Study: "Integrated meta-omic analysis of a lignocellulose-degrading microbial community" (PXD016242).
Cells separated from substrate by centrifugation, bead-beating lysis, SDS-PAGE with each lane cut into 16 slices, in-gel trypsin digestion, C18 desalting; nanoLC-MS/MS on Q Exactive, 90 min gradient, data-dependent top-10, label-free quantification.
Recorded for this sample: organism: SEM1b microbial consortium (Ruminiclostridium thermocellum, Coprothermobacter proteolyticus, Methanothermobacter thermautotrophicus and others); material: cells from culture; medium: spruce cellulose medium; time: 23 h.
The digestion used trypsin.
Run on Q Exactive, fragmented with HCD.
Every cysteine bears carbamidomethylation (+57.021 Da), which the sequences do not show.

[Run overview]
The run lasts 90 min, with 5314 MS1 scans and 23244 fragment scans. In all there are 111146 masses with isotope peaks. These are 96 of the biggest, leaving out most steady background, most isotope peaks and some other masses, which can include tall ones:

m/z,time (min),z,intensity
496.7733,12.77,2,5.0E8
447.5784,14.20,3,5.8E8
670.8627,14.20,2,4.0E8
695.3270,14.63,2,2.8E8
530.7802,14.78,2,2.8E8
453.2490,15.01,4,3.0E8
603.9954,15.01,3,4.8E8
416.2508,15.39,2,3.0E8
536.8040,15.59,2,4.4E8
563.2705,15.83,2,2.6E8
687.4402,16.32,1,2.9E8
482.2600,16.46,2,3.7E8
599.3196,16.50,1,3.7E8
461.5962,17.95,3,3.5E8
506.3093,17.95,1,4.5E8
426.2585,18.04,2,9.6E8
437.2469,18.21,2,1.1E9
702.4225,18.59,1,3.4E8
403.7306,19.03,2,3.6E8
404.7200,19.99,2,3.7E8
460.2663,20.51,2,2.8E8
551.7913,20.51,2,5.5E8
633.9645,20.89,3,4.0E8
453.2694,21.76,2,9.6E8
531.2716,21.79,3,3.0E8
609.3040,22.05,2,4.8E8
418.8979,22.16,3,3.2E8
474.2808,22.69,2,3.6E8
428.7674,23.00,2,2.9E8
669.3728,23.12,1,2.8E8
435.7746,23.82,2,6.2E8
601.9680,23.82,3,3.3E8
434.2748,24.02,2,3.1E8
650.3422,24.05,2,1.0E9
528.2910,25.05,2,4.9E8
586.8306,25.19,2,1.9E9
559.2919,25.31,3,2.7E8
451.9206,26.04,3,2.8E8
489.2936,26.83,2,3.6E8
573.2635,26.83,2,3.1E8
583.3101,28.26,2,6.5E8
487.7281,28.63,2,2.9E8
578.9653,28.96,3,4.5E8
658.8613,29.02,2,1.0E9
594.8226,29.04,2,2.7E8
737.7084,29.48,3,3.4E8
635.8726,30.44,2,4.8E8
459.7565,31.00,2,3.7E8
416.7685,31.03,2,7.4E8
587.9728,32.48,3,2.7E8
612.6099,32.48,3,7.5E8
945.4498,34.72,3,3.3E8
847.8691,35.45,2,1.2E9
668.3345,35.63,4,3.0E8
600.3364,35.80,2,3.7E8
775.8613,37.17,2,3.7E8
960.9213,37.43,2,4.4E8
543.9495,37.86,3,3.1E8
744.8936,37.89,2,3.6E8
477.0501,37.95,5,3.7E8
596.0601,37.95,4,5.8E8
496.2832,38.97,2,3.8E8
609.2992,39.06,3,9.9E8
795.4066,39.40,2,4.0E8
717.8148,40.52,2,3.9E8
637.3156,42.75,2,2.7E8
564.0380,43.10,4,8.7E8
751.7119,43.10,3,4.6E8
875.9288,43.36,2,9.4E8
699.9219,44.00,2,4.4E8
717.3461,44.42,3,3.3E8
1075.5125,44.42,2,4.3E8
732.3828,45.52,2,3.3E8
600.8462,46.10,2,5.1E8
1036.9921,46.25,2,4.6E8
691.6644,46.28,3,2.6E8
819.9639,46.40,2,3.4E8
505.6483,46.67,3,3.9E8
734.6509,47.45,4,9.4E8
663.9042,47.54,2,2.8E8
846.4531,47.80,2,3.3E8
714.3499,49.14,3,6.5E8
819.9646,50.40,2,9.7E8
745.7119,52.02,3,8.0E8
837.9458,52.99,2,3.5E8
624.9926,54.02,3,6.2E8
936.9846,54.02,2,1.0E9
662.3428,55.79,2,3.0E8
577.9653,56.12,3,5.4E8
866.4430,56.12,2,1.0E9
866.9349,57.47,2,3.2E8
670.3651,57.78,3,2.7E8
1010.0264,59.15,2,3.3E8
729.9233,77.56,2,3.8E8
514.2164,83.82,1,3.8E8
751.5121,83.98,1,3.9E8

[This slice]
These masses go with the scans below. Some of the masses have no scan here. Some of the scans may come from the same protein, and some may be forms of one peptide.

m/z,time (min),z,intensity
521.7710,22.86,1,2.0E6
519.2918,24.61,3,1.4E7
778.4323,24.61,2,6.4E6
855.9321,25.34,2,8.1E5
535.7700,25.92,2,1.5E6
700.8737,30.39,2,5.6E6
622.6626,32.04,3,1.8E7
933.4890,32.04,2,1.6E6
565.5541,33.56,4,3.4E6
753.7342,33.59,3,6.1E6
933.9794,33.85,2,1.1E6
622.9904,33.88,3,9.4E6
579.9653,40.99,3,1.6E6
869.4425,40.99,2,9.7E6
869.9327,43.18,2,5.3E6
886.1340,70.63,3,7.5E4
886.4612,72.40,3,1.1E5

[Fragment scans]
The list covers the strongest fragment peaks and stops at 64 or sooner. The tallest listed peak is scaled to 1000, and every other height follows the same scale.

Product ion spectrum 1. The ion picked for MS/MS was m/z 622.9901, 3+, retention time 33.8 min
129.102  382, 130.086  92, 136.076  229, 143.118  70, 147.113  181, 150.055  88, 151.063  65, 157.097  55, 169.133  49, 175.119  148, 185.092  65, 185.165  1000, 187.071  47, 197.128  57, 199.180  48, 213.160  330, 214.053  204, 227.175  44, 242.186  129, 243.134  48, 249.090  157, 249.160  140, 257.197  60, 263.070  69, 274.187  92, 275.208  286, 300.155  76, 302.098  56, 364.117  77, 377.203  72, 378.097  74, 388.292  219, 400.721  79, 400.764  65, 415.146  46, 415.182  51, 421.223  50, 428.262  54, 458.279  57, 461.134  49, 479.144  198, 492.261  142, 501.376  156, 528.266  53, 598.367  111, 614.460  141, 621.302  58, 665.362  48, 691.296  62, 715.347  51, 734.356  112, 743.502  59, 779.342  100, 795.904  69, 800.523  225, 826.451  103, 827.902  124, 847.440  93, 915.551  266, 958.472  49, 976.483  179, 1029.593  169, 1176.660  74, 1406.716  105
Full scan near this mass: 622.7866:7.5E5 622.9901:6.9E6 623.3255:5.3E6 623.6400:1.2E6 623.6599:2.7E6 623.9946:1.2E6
Potential peptides: {"LVTM[Oxidation]DDFNN[Deamidated]GELIIKK": "almost certain"}
Marked peaks: 129.10 [y1-18] | 130.09 [y1-17] | 147.11 [y1] | 185.17 [a2] | 187.07 [int GE] | 199.18 [int LI-28] | 213.16 [b2] | 227.18 [int LI] | 242.19 [int IK] | 243.13 [int EL] | 249.09 [int TM[Oxidation]] | 257.20 [y2-18] | 263.07 [int M[Oxidation]D] | 275.21 [y2] | 300.16 [int GEL] | 302.10 [int N[Deamidated]GE] | 364.12 [int TM[Oxidation]D] | 378.10 [int M[Oxidation]DD] | 388.29 [y3] | 400.76 [y7^2] | 415.18 [int N[Deamidated]GEL] | 458.28 [y8^2] | 479.14 [int TM[Oxidation]DD] | 501.38 [y4] | 614.46 [y5] | 691.30 [b6] | 743.50 [y6] | 795.90 [y14-64^2] | 800.52 [y7] | 827.90 [y14^2] | 915.55 [y8] | 1029.59 [y9] | 1176.66 [y10] | 1406.72 [y12]

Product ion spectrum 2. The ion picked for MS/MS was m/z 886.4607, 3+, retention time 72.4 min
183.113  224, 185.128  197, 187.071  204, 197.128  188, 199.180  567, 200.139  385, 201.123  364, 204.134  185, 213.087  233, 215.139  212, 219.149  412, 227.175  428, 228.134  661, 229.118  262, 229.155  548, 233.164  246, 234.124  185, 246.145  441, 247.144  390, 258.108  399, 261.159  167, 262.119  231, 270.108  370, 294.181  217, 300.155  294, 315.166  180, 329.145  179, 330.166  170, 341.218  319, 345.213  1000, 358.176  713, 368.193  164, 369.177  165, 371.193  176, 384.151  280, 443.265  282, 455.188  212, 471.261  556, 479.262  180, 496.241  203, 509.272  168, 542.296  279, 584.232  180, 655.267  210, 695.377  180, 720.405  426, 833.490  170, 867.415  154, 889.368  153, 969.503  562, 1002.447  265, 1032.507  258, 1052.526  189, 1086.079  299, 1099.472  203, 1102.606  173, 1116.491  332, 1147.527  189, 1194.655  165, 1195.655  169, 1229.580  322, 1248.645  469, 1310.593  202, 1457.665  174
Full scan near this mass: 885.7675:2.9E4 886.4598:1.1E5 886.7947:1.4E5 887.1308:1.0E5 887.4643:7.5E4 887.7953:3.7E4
Potential peptides: unassigned

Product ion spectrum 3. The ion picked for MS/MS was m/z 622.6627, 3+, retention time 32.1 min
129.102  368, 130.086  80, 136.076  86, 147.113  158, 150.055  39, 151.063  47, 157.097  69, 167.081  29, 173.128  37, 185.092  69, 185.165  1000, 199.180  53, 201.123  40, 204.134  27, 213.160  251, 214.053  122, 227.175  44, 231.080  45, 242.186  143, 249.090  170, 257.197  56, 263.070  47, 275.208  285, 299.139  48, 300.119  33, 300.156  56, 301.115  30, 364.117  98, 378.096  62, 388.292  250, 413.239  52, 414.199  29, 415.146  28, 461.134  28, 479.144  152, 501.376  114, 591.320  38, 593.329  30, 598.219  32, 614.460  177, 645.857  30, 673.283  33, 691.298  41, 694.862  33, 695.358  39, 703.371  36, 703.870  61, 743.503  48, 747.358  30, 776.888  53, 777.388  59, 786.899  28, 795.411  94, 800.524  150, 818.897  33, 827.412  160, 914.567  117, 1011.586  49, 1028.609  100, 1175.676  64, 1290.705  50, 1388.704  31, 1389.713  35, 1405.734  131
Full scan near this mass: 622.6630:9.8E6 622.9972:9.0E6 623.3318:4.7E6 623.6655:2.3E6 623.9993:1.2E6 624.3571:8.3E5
Against scan 1, this peptide measures about 0.98 Da lighter. The peaks in common include that scan's b6, y1, y2, y3, y4, y5, y6 and y7. Shifted by that mass, divided by the ion's charge: scan 1's y8 to 914.57, y9 to 1028.61, y10 to 1175.68, y12 to 1405.73, y14^2 to 827.41.
Potential peptides: {"LVTM[Oxidation]DDFNNGELIIKK": "almost certain"}
Marked peaks: 129.10 [y1-18] | 130.09 [y1-17] | 147.11 [y1] | 173.13 [int VT-28] | 185.17 [a2] | 199.18 [int LI-28] | 201.12 [int VT] | 213.16 [b2] | 227.18 [int LI] | 231.08 [int TM[Oxidation]-18] | 242.19 [int IK] | 249.09 [int TM[Oxidation]] | 257.20 [y2-18] | 263.07 [int M[Oxidation]D] | 275.21 [y2] | 300.16 [int GEL] | 301.12 [int NGE] | 364.12 [int TM[Oxidation]D] | 378.10 [int M[Oxidation]DD] | 388.29 [y3] | 413.24 [int GELI] | 414.20 [int NGEL] | 479.14 [int TM[Oxidation]DD] | 501.38 [y4] | 614.46 [y5] | 645.86 [y11^2] | 673.28 [b6-18] | 691.30 [b6] | 694.86 [y12-17^2] | 695.36 [y12-17^2 M+1] | 703.37 [y12^2] | 703.87 [y12^2 M+1] | 743.50 [y6] | 776.89 [y13^2] | 777.39 [y13^2 M+1] | 795.41 [y14-64^2] | 800.52 [y7] | 818.90 [y14-17^2] | 827.41 [y14^2] | 914.57 [y8] | 1011.59 [y9-17] | 1028.61 [y9] | 1175.68 [y10] | 1290.71 [y11] | 1388.70 [y12-17] | 1389.71 [y12-17 M+1] | 1405.73 [y12]

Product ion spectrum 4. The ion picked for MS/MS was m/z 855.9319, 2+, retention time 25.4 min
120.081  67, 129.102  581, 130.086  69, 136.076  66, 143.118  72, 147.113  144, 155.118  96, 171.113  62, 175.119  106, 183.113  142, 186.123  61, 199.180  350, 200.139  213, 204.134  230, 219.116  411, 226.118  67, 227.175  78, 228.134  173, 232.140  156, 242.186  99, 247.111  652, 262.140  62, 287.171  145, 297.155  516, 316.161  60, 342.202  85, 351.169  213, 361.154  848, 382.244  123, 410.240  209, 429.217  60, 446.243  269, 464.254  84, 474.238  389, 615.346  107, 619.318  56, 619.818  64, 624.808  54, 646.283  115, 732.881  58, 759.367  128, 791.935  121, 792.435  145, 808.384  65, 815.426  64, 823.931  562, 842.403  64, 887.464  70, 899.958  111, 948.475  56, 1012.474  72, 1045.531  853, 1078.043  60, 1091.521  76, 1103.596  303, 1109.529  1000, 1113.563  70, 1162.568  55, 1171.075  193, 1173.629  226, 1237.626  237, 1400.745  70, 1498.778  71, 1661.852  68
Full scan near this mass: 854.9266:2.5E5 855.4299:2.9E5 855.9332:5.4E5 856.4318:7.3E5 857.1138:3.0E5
Potential peptides: {"M[Oxidation]VNIKPGFSQELM[Oxidation]GK": "almost certain"}
Marked peaks: 120.08 [immonium F] | 129.10 [y1-18] | 130.09 [y1-17] | 147.11 [y1] | 183.11 [b2-64] | 186.12 [y2-18] | 204.13 [y2] | 219.12 [a2] | 247.11 [b2] | 287.17 [y3-64] | 297.16 [b3-64] | 351.17 [y3] | 361.15 [b3] | 410.24 [b4-64] | 446.24 [y4-18] | 464.25 [y4] | 474.24 [b4] | 619.32 [y11^2] | 619.82 [y11^2 M+1] | 646.28 [int PGFSQE] | 732.88 [y13^2] | 808.38 [y7] | 823.93 [prec-64^2] | 948.48 [y9-64] | 1012.47 [y9] | 1045.53 [y10-64] | 1091.52 [y10-18] | 1109.53 [y10] | 1173.63 [y11-64] | 1237.63 [y11] | 1400.75 [y13-64]

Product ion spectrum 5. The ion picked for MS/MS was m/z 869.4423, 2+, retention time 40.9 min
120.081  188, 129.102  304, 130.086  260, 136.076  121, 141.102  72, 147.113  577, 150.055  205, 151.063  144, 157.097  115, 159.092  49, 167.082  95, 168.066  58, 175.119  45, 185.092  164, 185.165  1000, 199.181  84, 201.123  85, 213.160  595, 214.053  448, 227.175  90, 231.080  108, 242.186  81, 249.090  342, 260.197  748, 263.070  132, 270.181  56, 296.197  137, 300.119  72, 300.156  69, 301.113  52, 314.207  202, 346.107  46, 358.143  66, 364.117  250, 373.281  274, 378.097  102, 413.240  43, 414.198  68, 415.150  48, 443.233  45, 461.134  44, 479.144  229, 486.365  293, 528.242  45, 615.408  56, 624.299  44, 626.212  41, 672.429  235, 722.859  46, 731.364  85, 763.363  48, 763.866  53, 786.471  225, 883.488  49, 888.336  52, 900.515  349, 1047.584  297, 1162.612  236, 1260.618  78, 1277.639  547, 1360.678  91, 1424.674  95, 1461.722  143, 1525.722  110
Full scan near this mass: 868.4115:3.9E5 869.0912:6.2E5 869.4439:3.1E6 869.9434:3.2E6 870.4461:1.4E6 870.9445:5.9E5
Relative to scan 3, the neutral mass is about 128.10 Da lighter. Shared peaks include that scan's b2 and y1. Shifted by that mass: that scan's y3 to 260.20 (y2 here), y4 to 373.28 (y3 here), y5 to 486.37 (y4 here), y6 to 615.41 (y5 here), y7 to 672.43 (y6 here).
Potential peptides: {"LVTM[Oxidation]DDFNNGELIIK": "almost certain"}
Marked peaks: 120.08 [immonium F] | 129.10 [y1-18] | 130.09 [y1-17] | 147.11 [y1] | 185.17 [a2] | 199.18 [int LI-28] | 201.12 [int VT] | 213.16 [b2] | 227.18 [int LI] | 231.08 [int TM[Oxidation]-18] | 242.19 [y2-18] | 249.09 [int TM[Oxidation]] | 260.20 [y2] | 263.07 [int M[Oxidation]D] | 296.20 [b3-18] | 300.16 [int GEL] | 301.11 [int NGE] | 314.21 [b3] | 346.11 [int TM[Oxidation]D-18] | 364.12 [int TM[Oxidation]D] | 373.28 [y3] | 378.10 [int M[Oxidation]DD] | 413.24 [int GELI] | 414.20 [int NGEL] | 443.23 [b4-18] | 479.14 [int TM[Oxidation]DD] | 486.37 [y4] | 615.41 [y5] | 672.43 [y6] | 731.36 [y13-64^2] | 763.36 [y13^2] | 763.87 [y13^2 M+1] | 786.47 [y7] | 883.49 [y8-17] | 900.52 [y8] | 1047.58 [y9] | 1162.61 [y10] | 1260.62 [y11-17] | 1277.64 [y11] | 1360.68 [y12-64] | 1424.67 [y12] | 1461.72 [y13-64] | 1525.72 [y13]

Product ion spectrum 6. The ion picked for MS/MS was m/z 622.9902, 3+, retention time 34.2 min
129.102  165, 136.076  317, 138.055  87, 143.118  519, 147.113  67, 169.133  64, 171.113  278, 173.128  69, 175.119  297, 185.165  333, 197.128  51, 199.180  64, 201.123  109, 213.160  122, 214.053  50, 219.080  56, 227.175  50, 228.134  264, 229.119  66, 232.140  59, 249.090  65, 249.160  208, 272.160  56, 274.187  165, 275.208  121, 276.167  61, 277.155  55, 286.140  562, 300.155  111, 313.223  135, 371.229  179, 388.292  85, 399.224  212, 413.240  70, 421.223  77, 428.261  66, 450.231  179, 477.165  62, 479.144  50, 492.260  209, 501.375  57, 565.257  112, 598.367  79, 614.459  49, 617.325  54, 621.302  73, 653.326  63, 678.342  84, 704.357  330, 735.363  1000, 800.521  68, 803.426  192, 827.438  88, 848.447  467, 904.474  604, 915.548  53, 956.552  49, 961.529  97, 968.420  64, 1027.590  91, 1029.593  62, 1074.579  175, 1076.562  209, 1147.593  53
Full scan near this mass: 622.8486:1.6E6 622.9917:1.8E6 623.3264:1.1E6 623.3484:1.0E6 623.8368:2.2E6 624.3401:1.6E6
Same precursor as scan 1 and at about the same time. Recurring here: scan 1's y1, y2, y3, y4, y5, y7, y8 and y9.
Potential peptides: {"LVTM[Oxidation]DDFNN[Deamidated]GELIIKK": "highly likely"}
Marked peaks: 129.10 [y1-18] | 147.11 [y1] | 185.17 [a2] | 213.16 [b2] | 275.21 [y2] | 388.29 [y3] | 501.38 [y4] | 614.46 [y5] | 800.52 [y7] | 915.55 [y8] | 1029.59 [y9]

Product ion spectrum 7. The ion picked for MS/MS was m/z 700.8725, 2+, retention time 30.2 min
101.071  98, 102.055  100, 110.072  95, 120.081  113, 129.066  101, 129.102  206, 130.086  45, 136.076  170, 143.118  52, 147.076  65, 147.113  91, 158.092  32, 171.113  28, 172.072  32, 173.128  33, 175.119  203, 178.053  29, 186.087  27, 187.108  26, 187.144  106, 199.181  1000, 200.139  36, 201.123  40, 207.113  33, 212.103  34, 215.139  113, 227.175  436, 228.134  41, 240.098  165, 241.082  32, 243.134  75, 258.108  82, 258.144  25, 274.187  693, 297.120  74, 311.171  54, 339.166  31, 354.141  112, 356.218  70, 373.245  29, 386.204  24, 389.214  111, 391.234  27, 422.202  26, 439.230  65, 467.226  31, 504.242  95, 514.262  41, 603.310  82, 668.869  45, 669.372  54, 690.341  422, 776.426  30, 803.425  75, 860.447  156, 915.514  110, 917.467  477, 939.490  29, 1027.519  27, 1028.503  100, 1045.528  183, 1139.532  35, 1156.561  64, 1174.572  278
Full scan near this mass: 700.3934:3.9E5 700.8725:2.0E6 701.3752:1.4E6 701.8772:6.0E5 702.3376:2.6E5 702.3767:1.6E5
Potential peptides: {"LIEQGGISVN[Deamidated]DVR": "almost certain"}
Marked peaks: 101.07 [immonium Q] | 102.06 [immonium E] | 143.12 [int GI-28] | 158.09 [y1-17] | 171.11 [int GI] | 173.13 [int IS-28] | 175.12 [y1] | 186.09 [int QG] | 187.11 [int SV] | 199.18 [a2] | 201.12 [int IS] | 215.14 [int IE-28] | 227.18 [b2] | 228.13 [int GGI] | 240.10 [int EQ-18] | 243.13 [int IE] | 258.11 [int EQ] | 258.14 [int GIS] | 274.19 [y2] | 356.22 [b3] | 389.21 [y3] | 504.24 [y4] | 514.26 [y10-18^2] | 603.31 [y5] | 690.34 [y6] | 803.43 [y7] | 860.45 [y8] | 917.47 [y9] | 1027.52 [y10-18] | 1028.50 [y10-17] | 1045.53 [y10] | 1156.56 [y11-18] | 1174.57 [y11]

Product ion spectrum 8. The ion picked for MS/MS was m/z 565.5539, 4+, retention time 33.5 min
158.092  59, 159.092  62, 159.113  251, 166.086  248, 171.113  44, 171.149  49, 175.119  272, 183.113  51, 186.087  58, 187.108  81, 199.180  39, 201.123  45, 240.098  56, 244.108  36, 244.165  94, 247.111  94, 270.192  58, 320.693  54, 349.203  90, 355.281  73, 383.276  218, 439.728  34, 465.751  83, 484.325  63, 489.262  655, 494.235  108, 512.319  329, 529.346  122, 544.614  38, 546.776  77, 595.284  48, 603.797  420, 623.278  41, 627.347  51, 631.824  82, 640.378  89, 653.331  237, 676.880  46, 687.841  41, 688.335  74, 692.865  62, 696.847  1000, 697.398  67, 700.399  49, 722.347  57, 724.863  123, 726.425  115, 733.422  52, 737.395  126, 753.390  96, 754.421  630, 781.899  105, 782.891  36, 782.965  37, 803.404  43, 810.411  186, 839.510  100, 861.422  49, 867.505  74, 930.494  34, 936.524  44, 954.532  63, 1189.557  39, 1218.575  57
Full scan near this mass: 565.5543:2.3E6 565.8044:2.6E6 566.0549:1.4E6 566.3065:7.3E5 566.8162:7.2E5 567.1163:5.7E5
Potential peptides: {"RLIEQGGISVNDVRVEGFDR": "almost certain"}
Marked peaks: 158.09 [y1-17] | 159.11 [int SV-28] | 171.11 [int GI] | 175.12 [y1] | 183.11 [int IS-18] | 186.09 [int QG] | 187.11 [int SV] | 201.12 [int IS] | 270.19 [b2] | 320.69 [b5^2] | 349.20 [b6^2] | 355.28 [a3] | 383.28 [b3] | 439.73 [y7^2] | 484.33 [a4] | 489.26 [y8^2] | 494.24 [y4] | 512.32 [b4] | 546.78 [y9^2] | 595.28 [y10-17^2] | 603.80 [y10^2] | 623.28 [y5] | 640.38 [b5] | 653.33 [y11^2] | 687.84 [y12-18^2] | 688.34 [y12-17^2] | 696.85 [y12^2] | 697.40 [b6] | 722.35 [y6] | 726.43 [a7] | 737.40 [b7-17] | 753.39 [y13^2] | 754.42 [b7] | 781.90 [y14^2] | 810.41 [y15^2] | 839.51 [a8] | 861.42 [y7-17] | 867.51 [b8] | 936.52 [b9-18] | 954.53 [b9] | 1189.56 [y10-17]

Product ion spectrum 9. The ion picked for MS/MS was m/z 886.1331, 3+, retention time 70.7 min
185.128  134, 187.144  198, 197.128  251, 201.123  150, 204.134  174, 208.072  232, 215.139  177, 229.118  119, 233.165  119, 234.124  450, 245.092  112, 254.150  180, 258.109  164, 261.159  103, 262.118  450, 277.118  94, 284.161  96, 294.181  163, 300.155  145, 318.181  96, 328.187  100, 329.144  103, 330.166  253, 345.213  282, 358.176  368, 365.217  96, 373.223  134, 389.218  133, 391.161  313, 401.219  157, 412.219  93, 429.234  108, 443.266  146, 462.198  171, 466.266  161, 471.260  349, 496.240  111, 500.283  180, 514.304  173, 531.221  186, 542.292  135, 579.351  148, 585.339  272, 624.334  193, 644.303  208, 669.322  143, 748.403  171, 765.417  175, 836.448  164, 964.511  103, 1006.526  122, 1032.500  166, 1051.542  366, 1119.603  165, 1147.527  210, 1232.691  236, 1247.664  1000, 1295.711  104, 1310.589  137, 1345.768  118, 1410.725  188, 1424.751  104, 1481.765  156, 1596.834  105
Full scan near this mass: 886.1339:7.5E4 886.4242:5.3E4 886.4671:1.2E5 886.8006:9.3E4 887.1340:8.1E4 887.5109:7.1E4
Potential peptides: {"NFEASIPVGFLAYPVSQAADITAFK": "almost certain"}
Marked peaks: 234.12 [a2] | 245.09 [b2-17] | 254.15 [int PVG] | 258.11 [int AAD] | 262.12 [b2] | 284.16 [int PVS] | 294.18 [y2] | 300.16 [int ADI] | 318.18 [int GFL] | 330.17 [int DIT] | 365.22 [y3] | 389.22 [int GFLA] | 391.16 [b3] | 401.22 [int PVGF] | 412.22 [int PVSQ] | 462.20 [b4] | 466.27 [y4] | 514.30 [int PVGFL] | 531.22 [b5-18] | 579.35 [y5] | 585.34 [int PVGFLA] | 624.33 [y12^2] | 644.30 [b6-18] | 765.42 [y7] | 836.45 [y8] | 964.51 [y9] | 1051.54 [y10] | 1247.66 [y12] | 1410.73 [y13] | 1481.77 [y14]

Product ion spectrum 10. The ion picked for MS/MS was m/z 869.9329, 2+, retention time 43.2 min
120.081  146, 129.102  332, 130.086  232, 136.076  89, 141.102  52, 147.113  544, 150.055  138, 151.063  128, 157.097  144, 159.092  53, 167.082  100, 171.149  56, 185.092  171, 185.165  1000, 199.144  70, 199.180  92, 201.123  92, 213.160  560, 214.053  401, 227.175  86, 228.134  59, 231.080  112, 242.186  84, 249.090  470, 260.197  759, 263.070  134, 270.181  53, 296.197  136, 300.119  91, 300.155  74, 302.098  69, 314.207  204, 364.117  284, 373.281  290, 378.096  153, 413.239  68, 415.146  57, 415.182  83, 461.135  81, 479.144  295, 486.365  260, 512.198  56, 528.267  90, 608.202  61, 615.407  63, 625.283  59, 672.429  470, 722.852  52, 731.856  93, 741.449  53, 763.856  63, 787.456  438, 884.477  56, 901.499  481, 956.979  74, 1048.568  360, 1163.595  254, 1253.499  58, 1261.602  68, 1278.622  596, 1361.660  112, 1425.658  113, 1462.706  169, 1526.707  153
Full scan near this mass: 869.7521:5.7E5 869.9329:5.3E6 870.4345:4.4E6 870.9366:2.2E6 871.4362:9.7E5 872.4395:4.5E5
Against scan 5, this peptide measures about 0.98 Da heavier. Recurring here: that scan's b2, b3, y1, y2, y3, y4, y5 and y6. Shifted by that mass: that scan's y7 to 787.46, y8 to 901.50, y9 to 1048.57, y10 to 1163.60, y11 to 1278.62.
Potential peptides: {"LVTM[Oxidation]DDFNN[Deamidated]GELIIK": "almost certain"}
Marked peaks: 120.08 [immonium F] | 129.10 [y1-18] | 130.09 [y1-17] | 147.11 [y1] | 185.17 [a2] | 199.18 [int LI-28] | 201.12 [int VT] | 213.16 [b2] | 227.18 [int LI] | 231.08 [int TM[Oxidation]-18] | 242.19 [y2-18] | 249.09 [int TM[Oxidation]] | 260.20 [y2] | 263.07 [int M[Oxidation]D] | 296.20 [b3-18] | 300.16 [int GEL] | 302.10 [int N[Deamidated]GE] | 314.21 [b3] | 364.12 [int TM[Oxidation]D] | 373.28 [y3] | 378.10 [int M[Oxidation]DD] | 413.24 [int GELI] | 415.18 [int N[Deamidated]GEL] | 479.14 [int TM[Oxidation]DD] | 486.37 [y4] | 615.41 [y5] | 672.43 [y6] | 731.86 [y13-64^2] | 763.86 [y13^2] | 787.46 [y7] | 884.48 [y8-17] | 901.50 [y8] | 1048.57 [y9] | 1163.60 [y10] | 1253.50 [b11] | 1261.60 [y11-17] | 1278.62 [y11] | 1361.66 [y12-64] | 1425.66 [y12] | 1462.71 [y13-64] | 1526.71 [y13]

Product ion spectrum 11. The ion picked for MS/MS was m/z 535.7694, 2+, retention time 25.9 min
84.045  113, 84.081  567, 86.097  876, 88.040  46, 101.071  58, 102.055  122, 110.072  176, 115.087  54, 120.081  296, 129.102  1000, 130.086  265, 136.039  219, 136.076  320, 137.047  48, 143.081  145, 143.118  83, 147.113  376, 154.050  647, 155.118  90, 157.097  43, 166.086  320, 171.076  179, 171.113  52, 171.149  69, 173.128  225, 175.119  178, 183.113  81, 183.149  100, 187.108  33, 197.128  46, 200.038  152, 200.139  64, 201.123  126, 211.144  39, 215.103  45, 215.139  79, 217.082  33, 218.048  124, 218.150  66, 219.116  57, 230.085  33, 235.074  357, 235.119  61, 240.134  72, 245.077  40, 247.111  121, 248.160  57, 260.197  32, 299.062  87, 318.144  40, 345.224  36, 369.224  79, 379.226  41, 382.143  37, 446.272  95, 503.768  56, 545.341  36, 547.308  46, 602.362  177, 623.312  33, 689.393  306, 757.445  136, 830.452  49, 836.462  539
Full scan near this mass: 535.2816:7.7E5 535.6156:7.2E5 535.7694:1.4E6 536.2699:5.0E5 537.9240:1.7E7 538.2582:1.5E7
Potential peptides: {"SM[Oxidation]FSGVTGLR": "almost certain"}
Marked peaks: 86.10 [immonium L/I] | 120.08 [immonium F] | 171.08 [b2-64] | 175.12 [y1] | 235.07 [b2] | 318.14 [b3-64] | 345.22 [y3] | 382.14 [b3] | 446.27 [y4] | 503.77 [prec-64^2] | 545.34 [y5] | 602.36 [y6] | 689.39 [y7] | 836.46 [y8]

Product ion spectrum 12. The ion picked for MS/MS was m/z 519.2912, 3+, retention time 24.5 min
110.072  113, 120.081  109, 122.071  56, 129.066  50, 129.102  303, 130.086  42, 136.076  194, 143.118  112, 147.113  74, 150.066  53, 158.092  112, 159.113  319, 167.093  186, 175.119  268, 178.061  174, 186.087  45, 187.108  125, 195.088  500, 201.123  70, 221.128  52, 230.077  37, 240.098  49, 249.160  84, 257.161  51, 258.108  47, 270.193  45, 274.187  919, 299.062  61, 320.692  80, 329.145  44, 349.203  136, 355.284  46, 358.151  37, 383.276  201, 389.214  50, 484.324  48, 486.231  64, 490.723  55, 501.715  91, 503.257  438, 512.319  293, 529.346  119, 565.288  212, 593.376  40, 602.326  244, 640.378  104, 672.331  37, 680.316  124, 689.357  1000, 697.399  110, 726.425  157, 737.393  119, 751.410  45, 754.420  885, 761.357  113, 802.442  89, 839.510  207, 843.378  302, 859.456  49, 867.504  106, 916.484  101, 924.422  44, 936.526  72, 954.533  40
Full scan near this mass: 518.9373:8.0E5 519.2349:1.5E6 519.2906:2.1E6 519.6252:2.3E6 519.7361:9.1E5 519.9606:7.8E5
Against scan 8, this peptide measures about 703.33 Da lighter. Shared peaks include scan 8's b5, b5^2, b6, b6^2, b7, b8, b9 and y1.
Potential peptides: {"RLIEQGGISVNDVR": "almost certain"}
Marked peaks: 158.09 [y1-17] | 159.11 [int SV-28] | 175.12 [y1] | 186.09 [int QG] | 187.11 [int SV] | 201.12 [int IS] | 230.08 [int ND] | 240.10 [int EQ-18] | 257.16 [y2-17] | 258.11 [int EQ] | 270.19 [b2] | 274.19 [y2] | 320.69 [b5^2] | 329.15 [int VND] | 349.20 [b6^2] | 355.28 [a3] | 383.28 [b3] | 389.21 [y3] | 484.32 [a4] | 486.23 [y4-17] | 503.26 [y4] | 512.32 [b4] | 602.33 [y5] | 640.38 [b5] | 672.33 [y6-17] | 689.36 [y6] | 697.40 [b6] | 726.43 [a7] | 737.39 [b7-17] | 754.42 [b7] | 802.44 [y7] | 839.51 [a8] | 859.46 [y8] | 867.50 [b8] | 916.48 [y9] | 936.53 [b9-18] | 954.53 [b9]
Probable second peptide in the scan: GHYDFGWR, 2+, precursor 519.23. Ions: 195.09 [b2] | 358.15 [b3] | 565.29 [y4] | 680.32 [y5] | 843.38 [y6]

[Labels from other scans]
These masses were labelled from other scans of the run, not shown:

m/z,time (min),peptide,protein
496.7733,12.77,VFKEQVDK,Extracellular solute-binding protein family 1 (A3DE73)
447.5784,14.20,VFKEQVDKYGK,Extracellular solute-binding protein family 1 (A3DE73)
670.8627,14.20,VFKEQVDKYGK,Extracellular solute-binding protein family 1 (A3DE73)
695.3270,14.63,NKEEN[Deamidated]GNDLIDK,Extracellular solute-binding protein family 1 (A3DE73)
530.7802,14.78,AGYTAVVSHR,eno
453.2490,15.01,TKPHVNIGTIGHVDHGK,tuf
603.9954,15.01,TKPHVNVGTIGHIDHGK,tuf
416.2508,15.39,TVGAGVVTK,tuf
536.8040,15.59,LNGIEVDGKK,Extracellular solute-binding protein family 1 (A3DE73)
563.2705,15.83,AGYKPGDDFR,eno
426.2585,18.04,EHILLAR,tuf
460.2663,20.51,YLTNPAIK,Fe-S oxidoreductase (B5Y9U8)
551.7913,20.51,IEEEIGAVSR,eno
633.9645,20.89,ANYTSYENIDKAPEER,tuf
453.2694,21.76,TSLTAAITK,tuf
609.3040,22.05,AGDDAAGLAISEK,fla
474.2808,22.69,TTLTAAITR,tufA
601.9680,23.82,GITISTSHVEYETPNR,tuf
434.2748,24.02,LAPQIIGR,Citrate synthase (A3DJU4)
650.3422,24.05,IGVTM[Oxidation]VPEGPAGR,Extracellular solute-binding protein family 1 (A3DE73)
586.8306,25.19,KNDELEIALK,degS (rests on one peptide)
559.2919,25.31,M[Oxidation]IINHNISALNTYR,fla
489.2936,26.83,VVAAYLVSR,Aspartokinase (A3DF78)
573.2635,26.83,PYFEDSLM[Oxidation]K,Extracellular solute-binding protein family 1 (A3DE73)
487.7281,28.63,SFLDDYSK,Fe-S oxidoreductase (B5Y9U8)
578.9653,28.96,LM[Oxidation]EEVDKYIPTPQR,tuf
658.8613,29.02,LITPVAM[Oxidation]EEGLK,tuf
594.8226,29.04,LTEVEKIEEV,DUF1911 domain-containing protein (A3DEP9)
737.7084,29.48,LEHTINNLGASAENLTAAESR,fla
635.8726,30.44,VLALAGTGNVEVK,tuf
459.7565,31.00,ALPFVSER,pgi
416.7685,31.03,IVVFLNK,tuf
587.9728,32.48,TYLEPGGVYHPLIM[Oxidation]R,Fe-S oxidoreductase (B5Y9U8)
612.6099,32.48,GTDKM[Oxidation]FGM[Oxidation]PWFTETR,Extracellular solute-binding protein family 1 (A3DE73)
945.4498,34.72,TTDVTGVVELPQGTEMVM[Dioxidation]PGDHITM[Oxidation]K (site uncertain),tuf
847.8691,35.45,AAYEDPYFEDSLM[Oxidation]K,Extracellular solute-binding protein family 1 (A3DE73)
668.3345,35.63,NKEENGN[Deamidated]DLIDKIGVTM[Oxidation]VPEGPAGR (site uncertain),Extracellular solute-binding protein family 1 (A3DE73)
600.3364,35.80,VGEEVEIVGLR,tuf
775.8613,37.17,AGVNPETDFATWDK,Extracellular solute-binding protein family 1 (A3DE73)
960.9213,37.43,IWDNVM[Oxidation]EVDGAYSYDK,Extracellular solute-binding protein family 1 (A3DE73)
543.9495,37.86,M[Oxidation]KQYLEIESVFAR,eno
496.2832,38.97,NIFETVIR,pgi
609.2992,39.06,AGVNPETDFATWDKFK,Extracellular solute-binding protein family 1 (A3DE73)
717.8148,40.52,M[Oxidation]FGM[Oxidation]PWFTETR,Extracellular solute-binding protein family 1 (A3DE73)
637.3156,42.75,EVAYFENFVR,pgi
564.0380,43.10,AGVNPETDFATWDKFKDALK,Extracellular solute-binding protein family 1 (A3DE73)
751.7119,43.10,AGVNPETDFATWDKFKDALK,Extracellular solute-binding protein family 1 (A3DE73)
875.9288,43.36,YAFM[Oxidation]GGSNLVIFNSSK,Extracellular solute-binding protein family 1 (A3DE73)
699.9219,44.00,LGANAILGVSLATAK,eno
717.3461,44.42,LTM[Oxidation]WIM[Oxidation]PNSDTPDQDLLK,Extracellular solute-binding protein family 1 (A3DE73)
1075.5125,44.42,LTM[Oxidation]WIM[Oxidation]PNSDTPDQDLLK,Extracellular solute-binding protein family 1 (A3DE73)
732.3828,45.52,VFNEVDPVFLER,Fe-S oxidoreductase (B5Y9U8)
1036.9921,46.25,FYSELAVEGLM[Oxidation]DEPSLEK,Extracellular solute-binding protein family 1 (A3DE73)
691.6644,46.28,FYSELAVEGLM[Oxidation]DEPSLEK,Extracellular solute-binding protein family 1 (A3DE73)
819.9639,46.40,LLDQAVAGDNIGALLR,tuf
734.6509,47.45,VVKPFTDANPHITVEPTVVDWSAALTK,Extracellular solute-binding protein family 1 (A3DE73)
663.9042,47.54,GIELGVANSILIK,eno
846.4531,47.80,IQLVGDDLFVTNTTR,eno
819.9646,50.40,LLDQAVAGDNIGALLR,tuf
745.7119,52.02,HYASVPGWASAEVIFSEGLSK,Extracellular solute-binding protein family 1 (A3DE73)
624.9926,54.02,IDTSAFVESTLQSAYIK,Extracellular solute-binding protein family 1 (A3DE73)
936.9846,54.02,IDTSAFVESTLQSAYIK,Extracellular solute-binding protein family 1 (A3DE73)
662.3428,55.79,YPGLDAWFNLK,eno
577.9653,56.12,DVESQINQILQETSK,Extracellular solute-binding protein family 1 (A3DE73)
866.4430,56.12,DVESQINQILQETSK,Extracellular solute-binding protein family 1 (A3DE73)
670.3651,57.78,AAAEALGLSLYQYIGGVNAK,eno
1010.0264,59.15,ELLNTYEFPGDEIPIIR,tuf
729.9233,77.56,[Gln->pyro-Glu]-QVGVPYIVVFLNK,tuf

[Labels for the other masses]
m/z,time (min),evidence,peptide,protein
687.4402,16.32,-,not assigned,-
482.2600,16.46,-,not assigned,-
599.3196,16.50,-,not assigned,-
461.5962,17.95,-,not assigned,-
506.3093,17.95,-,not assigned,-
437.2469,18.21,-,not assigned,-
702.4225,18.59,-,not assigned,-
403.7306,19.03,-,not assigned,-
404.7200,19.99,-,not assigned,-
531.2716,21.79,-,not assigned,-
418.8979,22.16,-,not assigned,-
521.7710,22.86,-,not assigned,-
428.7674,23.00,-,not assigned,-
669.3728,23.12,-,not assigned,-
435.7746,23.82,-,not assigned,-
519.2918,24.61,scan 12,RLIEQGGISVNDVR,tyrS
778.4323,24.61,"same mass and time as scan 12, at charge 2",RLIEQGGISVNDVR,tyrS
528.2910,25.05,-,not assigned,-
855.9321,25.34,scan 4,M[Oxidation]VNIKPGFSQELM[Oxidation]GK,murD
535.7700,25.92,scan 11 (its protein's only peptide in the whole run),SM[Oxidation]FSGVTGLR,flgE (rests on one peptide)
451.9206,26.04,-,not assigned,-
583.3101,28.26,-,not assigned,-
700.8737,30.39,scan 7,LIEQGGISVN[Deamidated]DVR,tyrS
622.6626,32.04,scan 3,LVTM[Oxidation]DDFNNGELIIKK,tyrS
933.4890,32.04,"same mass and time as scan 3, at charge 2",LVTM[Oxidation]DDFNNGELIIKK,tyrS
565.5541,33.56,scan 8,RLIEQGGISVNDVRVEGFDR,tyrS
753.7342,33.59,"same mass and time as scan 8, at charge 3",RLIEQGGISVNDVRVEGFDR,tyrS
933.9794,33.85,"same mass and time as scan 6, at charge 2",LVTM[Oxidation]DDFNN[Deamidated]GELIIKK,tyrS
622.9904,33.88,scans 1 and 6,LVTM[Oxidation]DDFNN[Deamidated]GELIIKK,tyrS
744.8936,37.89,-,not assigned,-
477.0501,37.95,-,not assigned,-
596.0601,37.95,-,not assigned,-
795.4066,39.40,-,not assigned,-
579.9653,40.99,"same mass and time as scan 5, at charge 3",LVTM[Oxidation]DDFNNGELIIK,tyrS
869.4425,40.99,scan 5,LVTM[Oxidation]DDFNNGELIIK,tyrS
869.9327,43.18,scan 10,LVTM[Oxidation]DDFNN[Deamidated]GELIIK,tyrS
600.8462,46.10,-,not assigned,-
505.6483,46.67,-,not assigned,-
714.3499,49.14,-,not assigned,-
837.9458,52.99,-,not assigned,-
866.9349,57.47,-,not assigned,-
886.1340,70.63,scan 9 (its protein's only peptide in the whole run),NFEASIPVGFLAYPVSQAADITAFK,trpS (rests on one peptide)
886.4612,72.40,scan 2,not assigned,-
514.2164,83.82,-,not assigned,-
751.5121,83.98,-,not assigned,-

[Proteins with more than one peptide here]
- Scans 1, 3, 5, 6, 7, 8, 10 and 12: 5 peptides of Tyrosine--tRNA ligase (tyrS, A3DDC9, Acetivibrio thermocellus). These scans cover residues 362-397 of its 408 residues.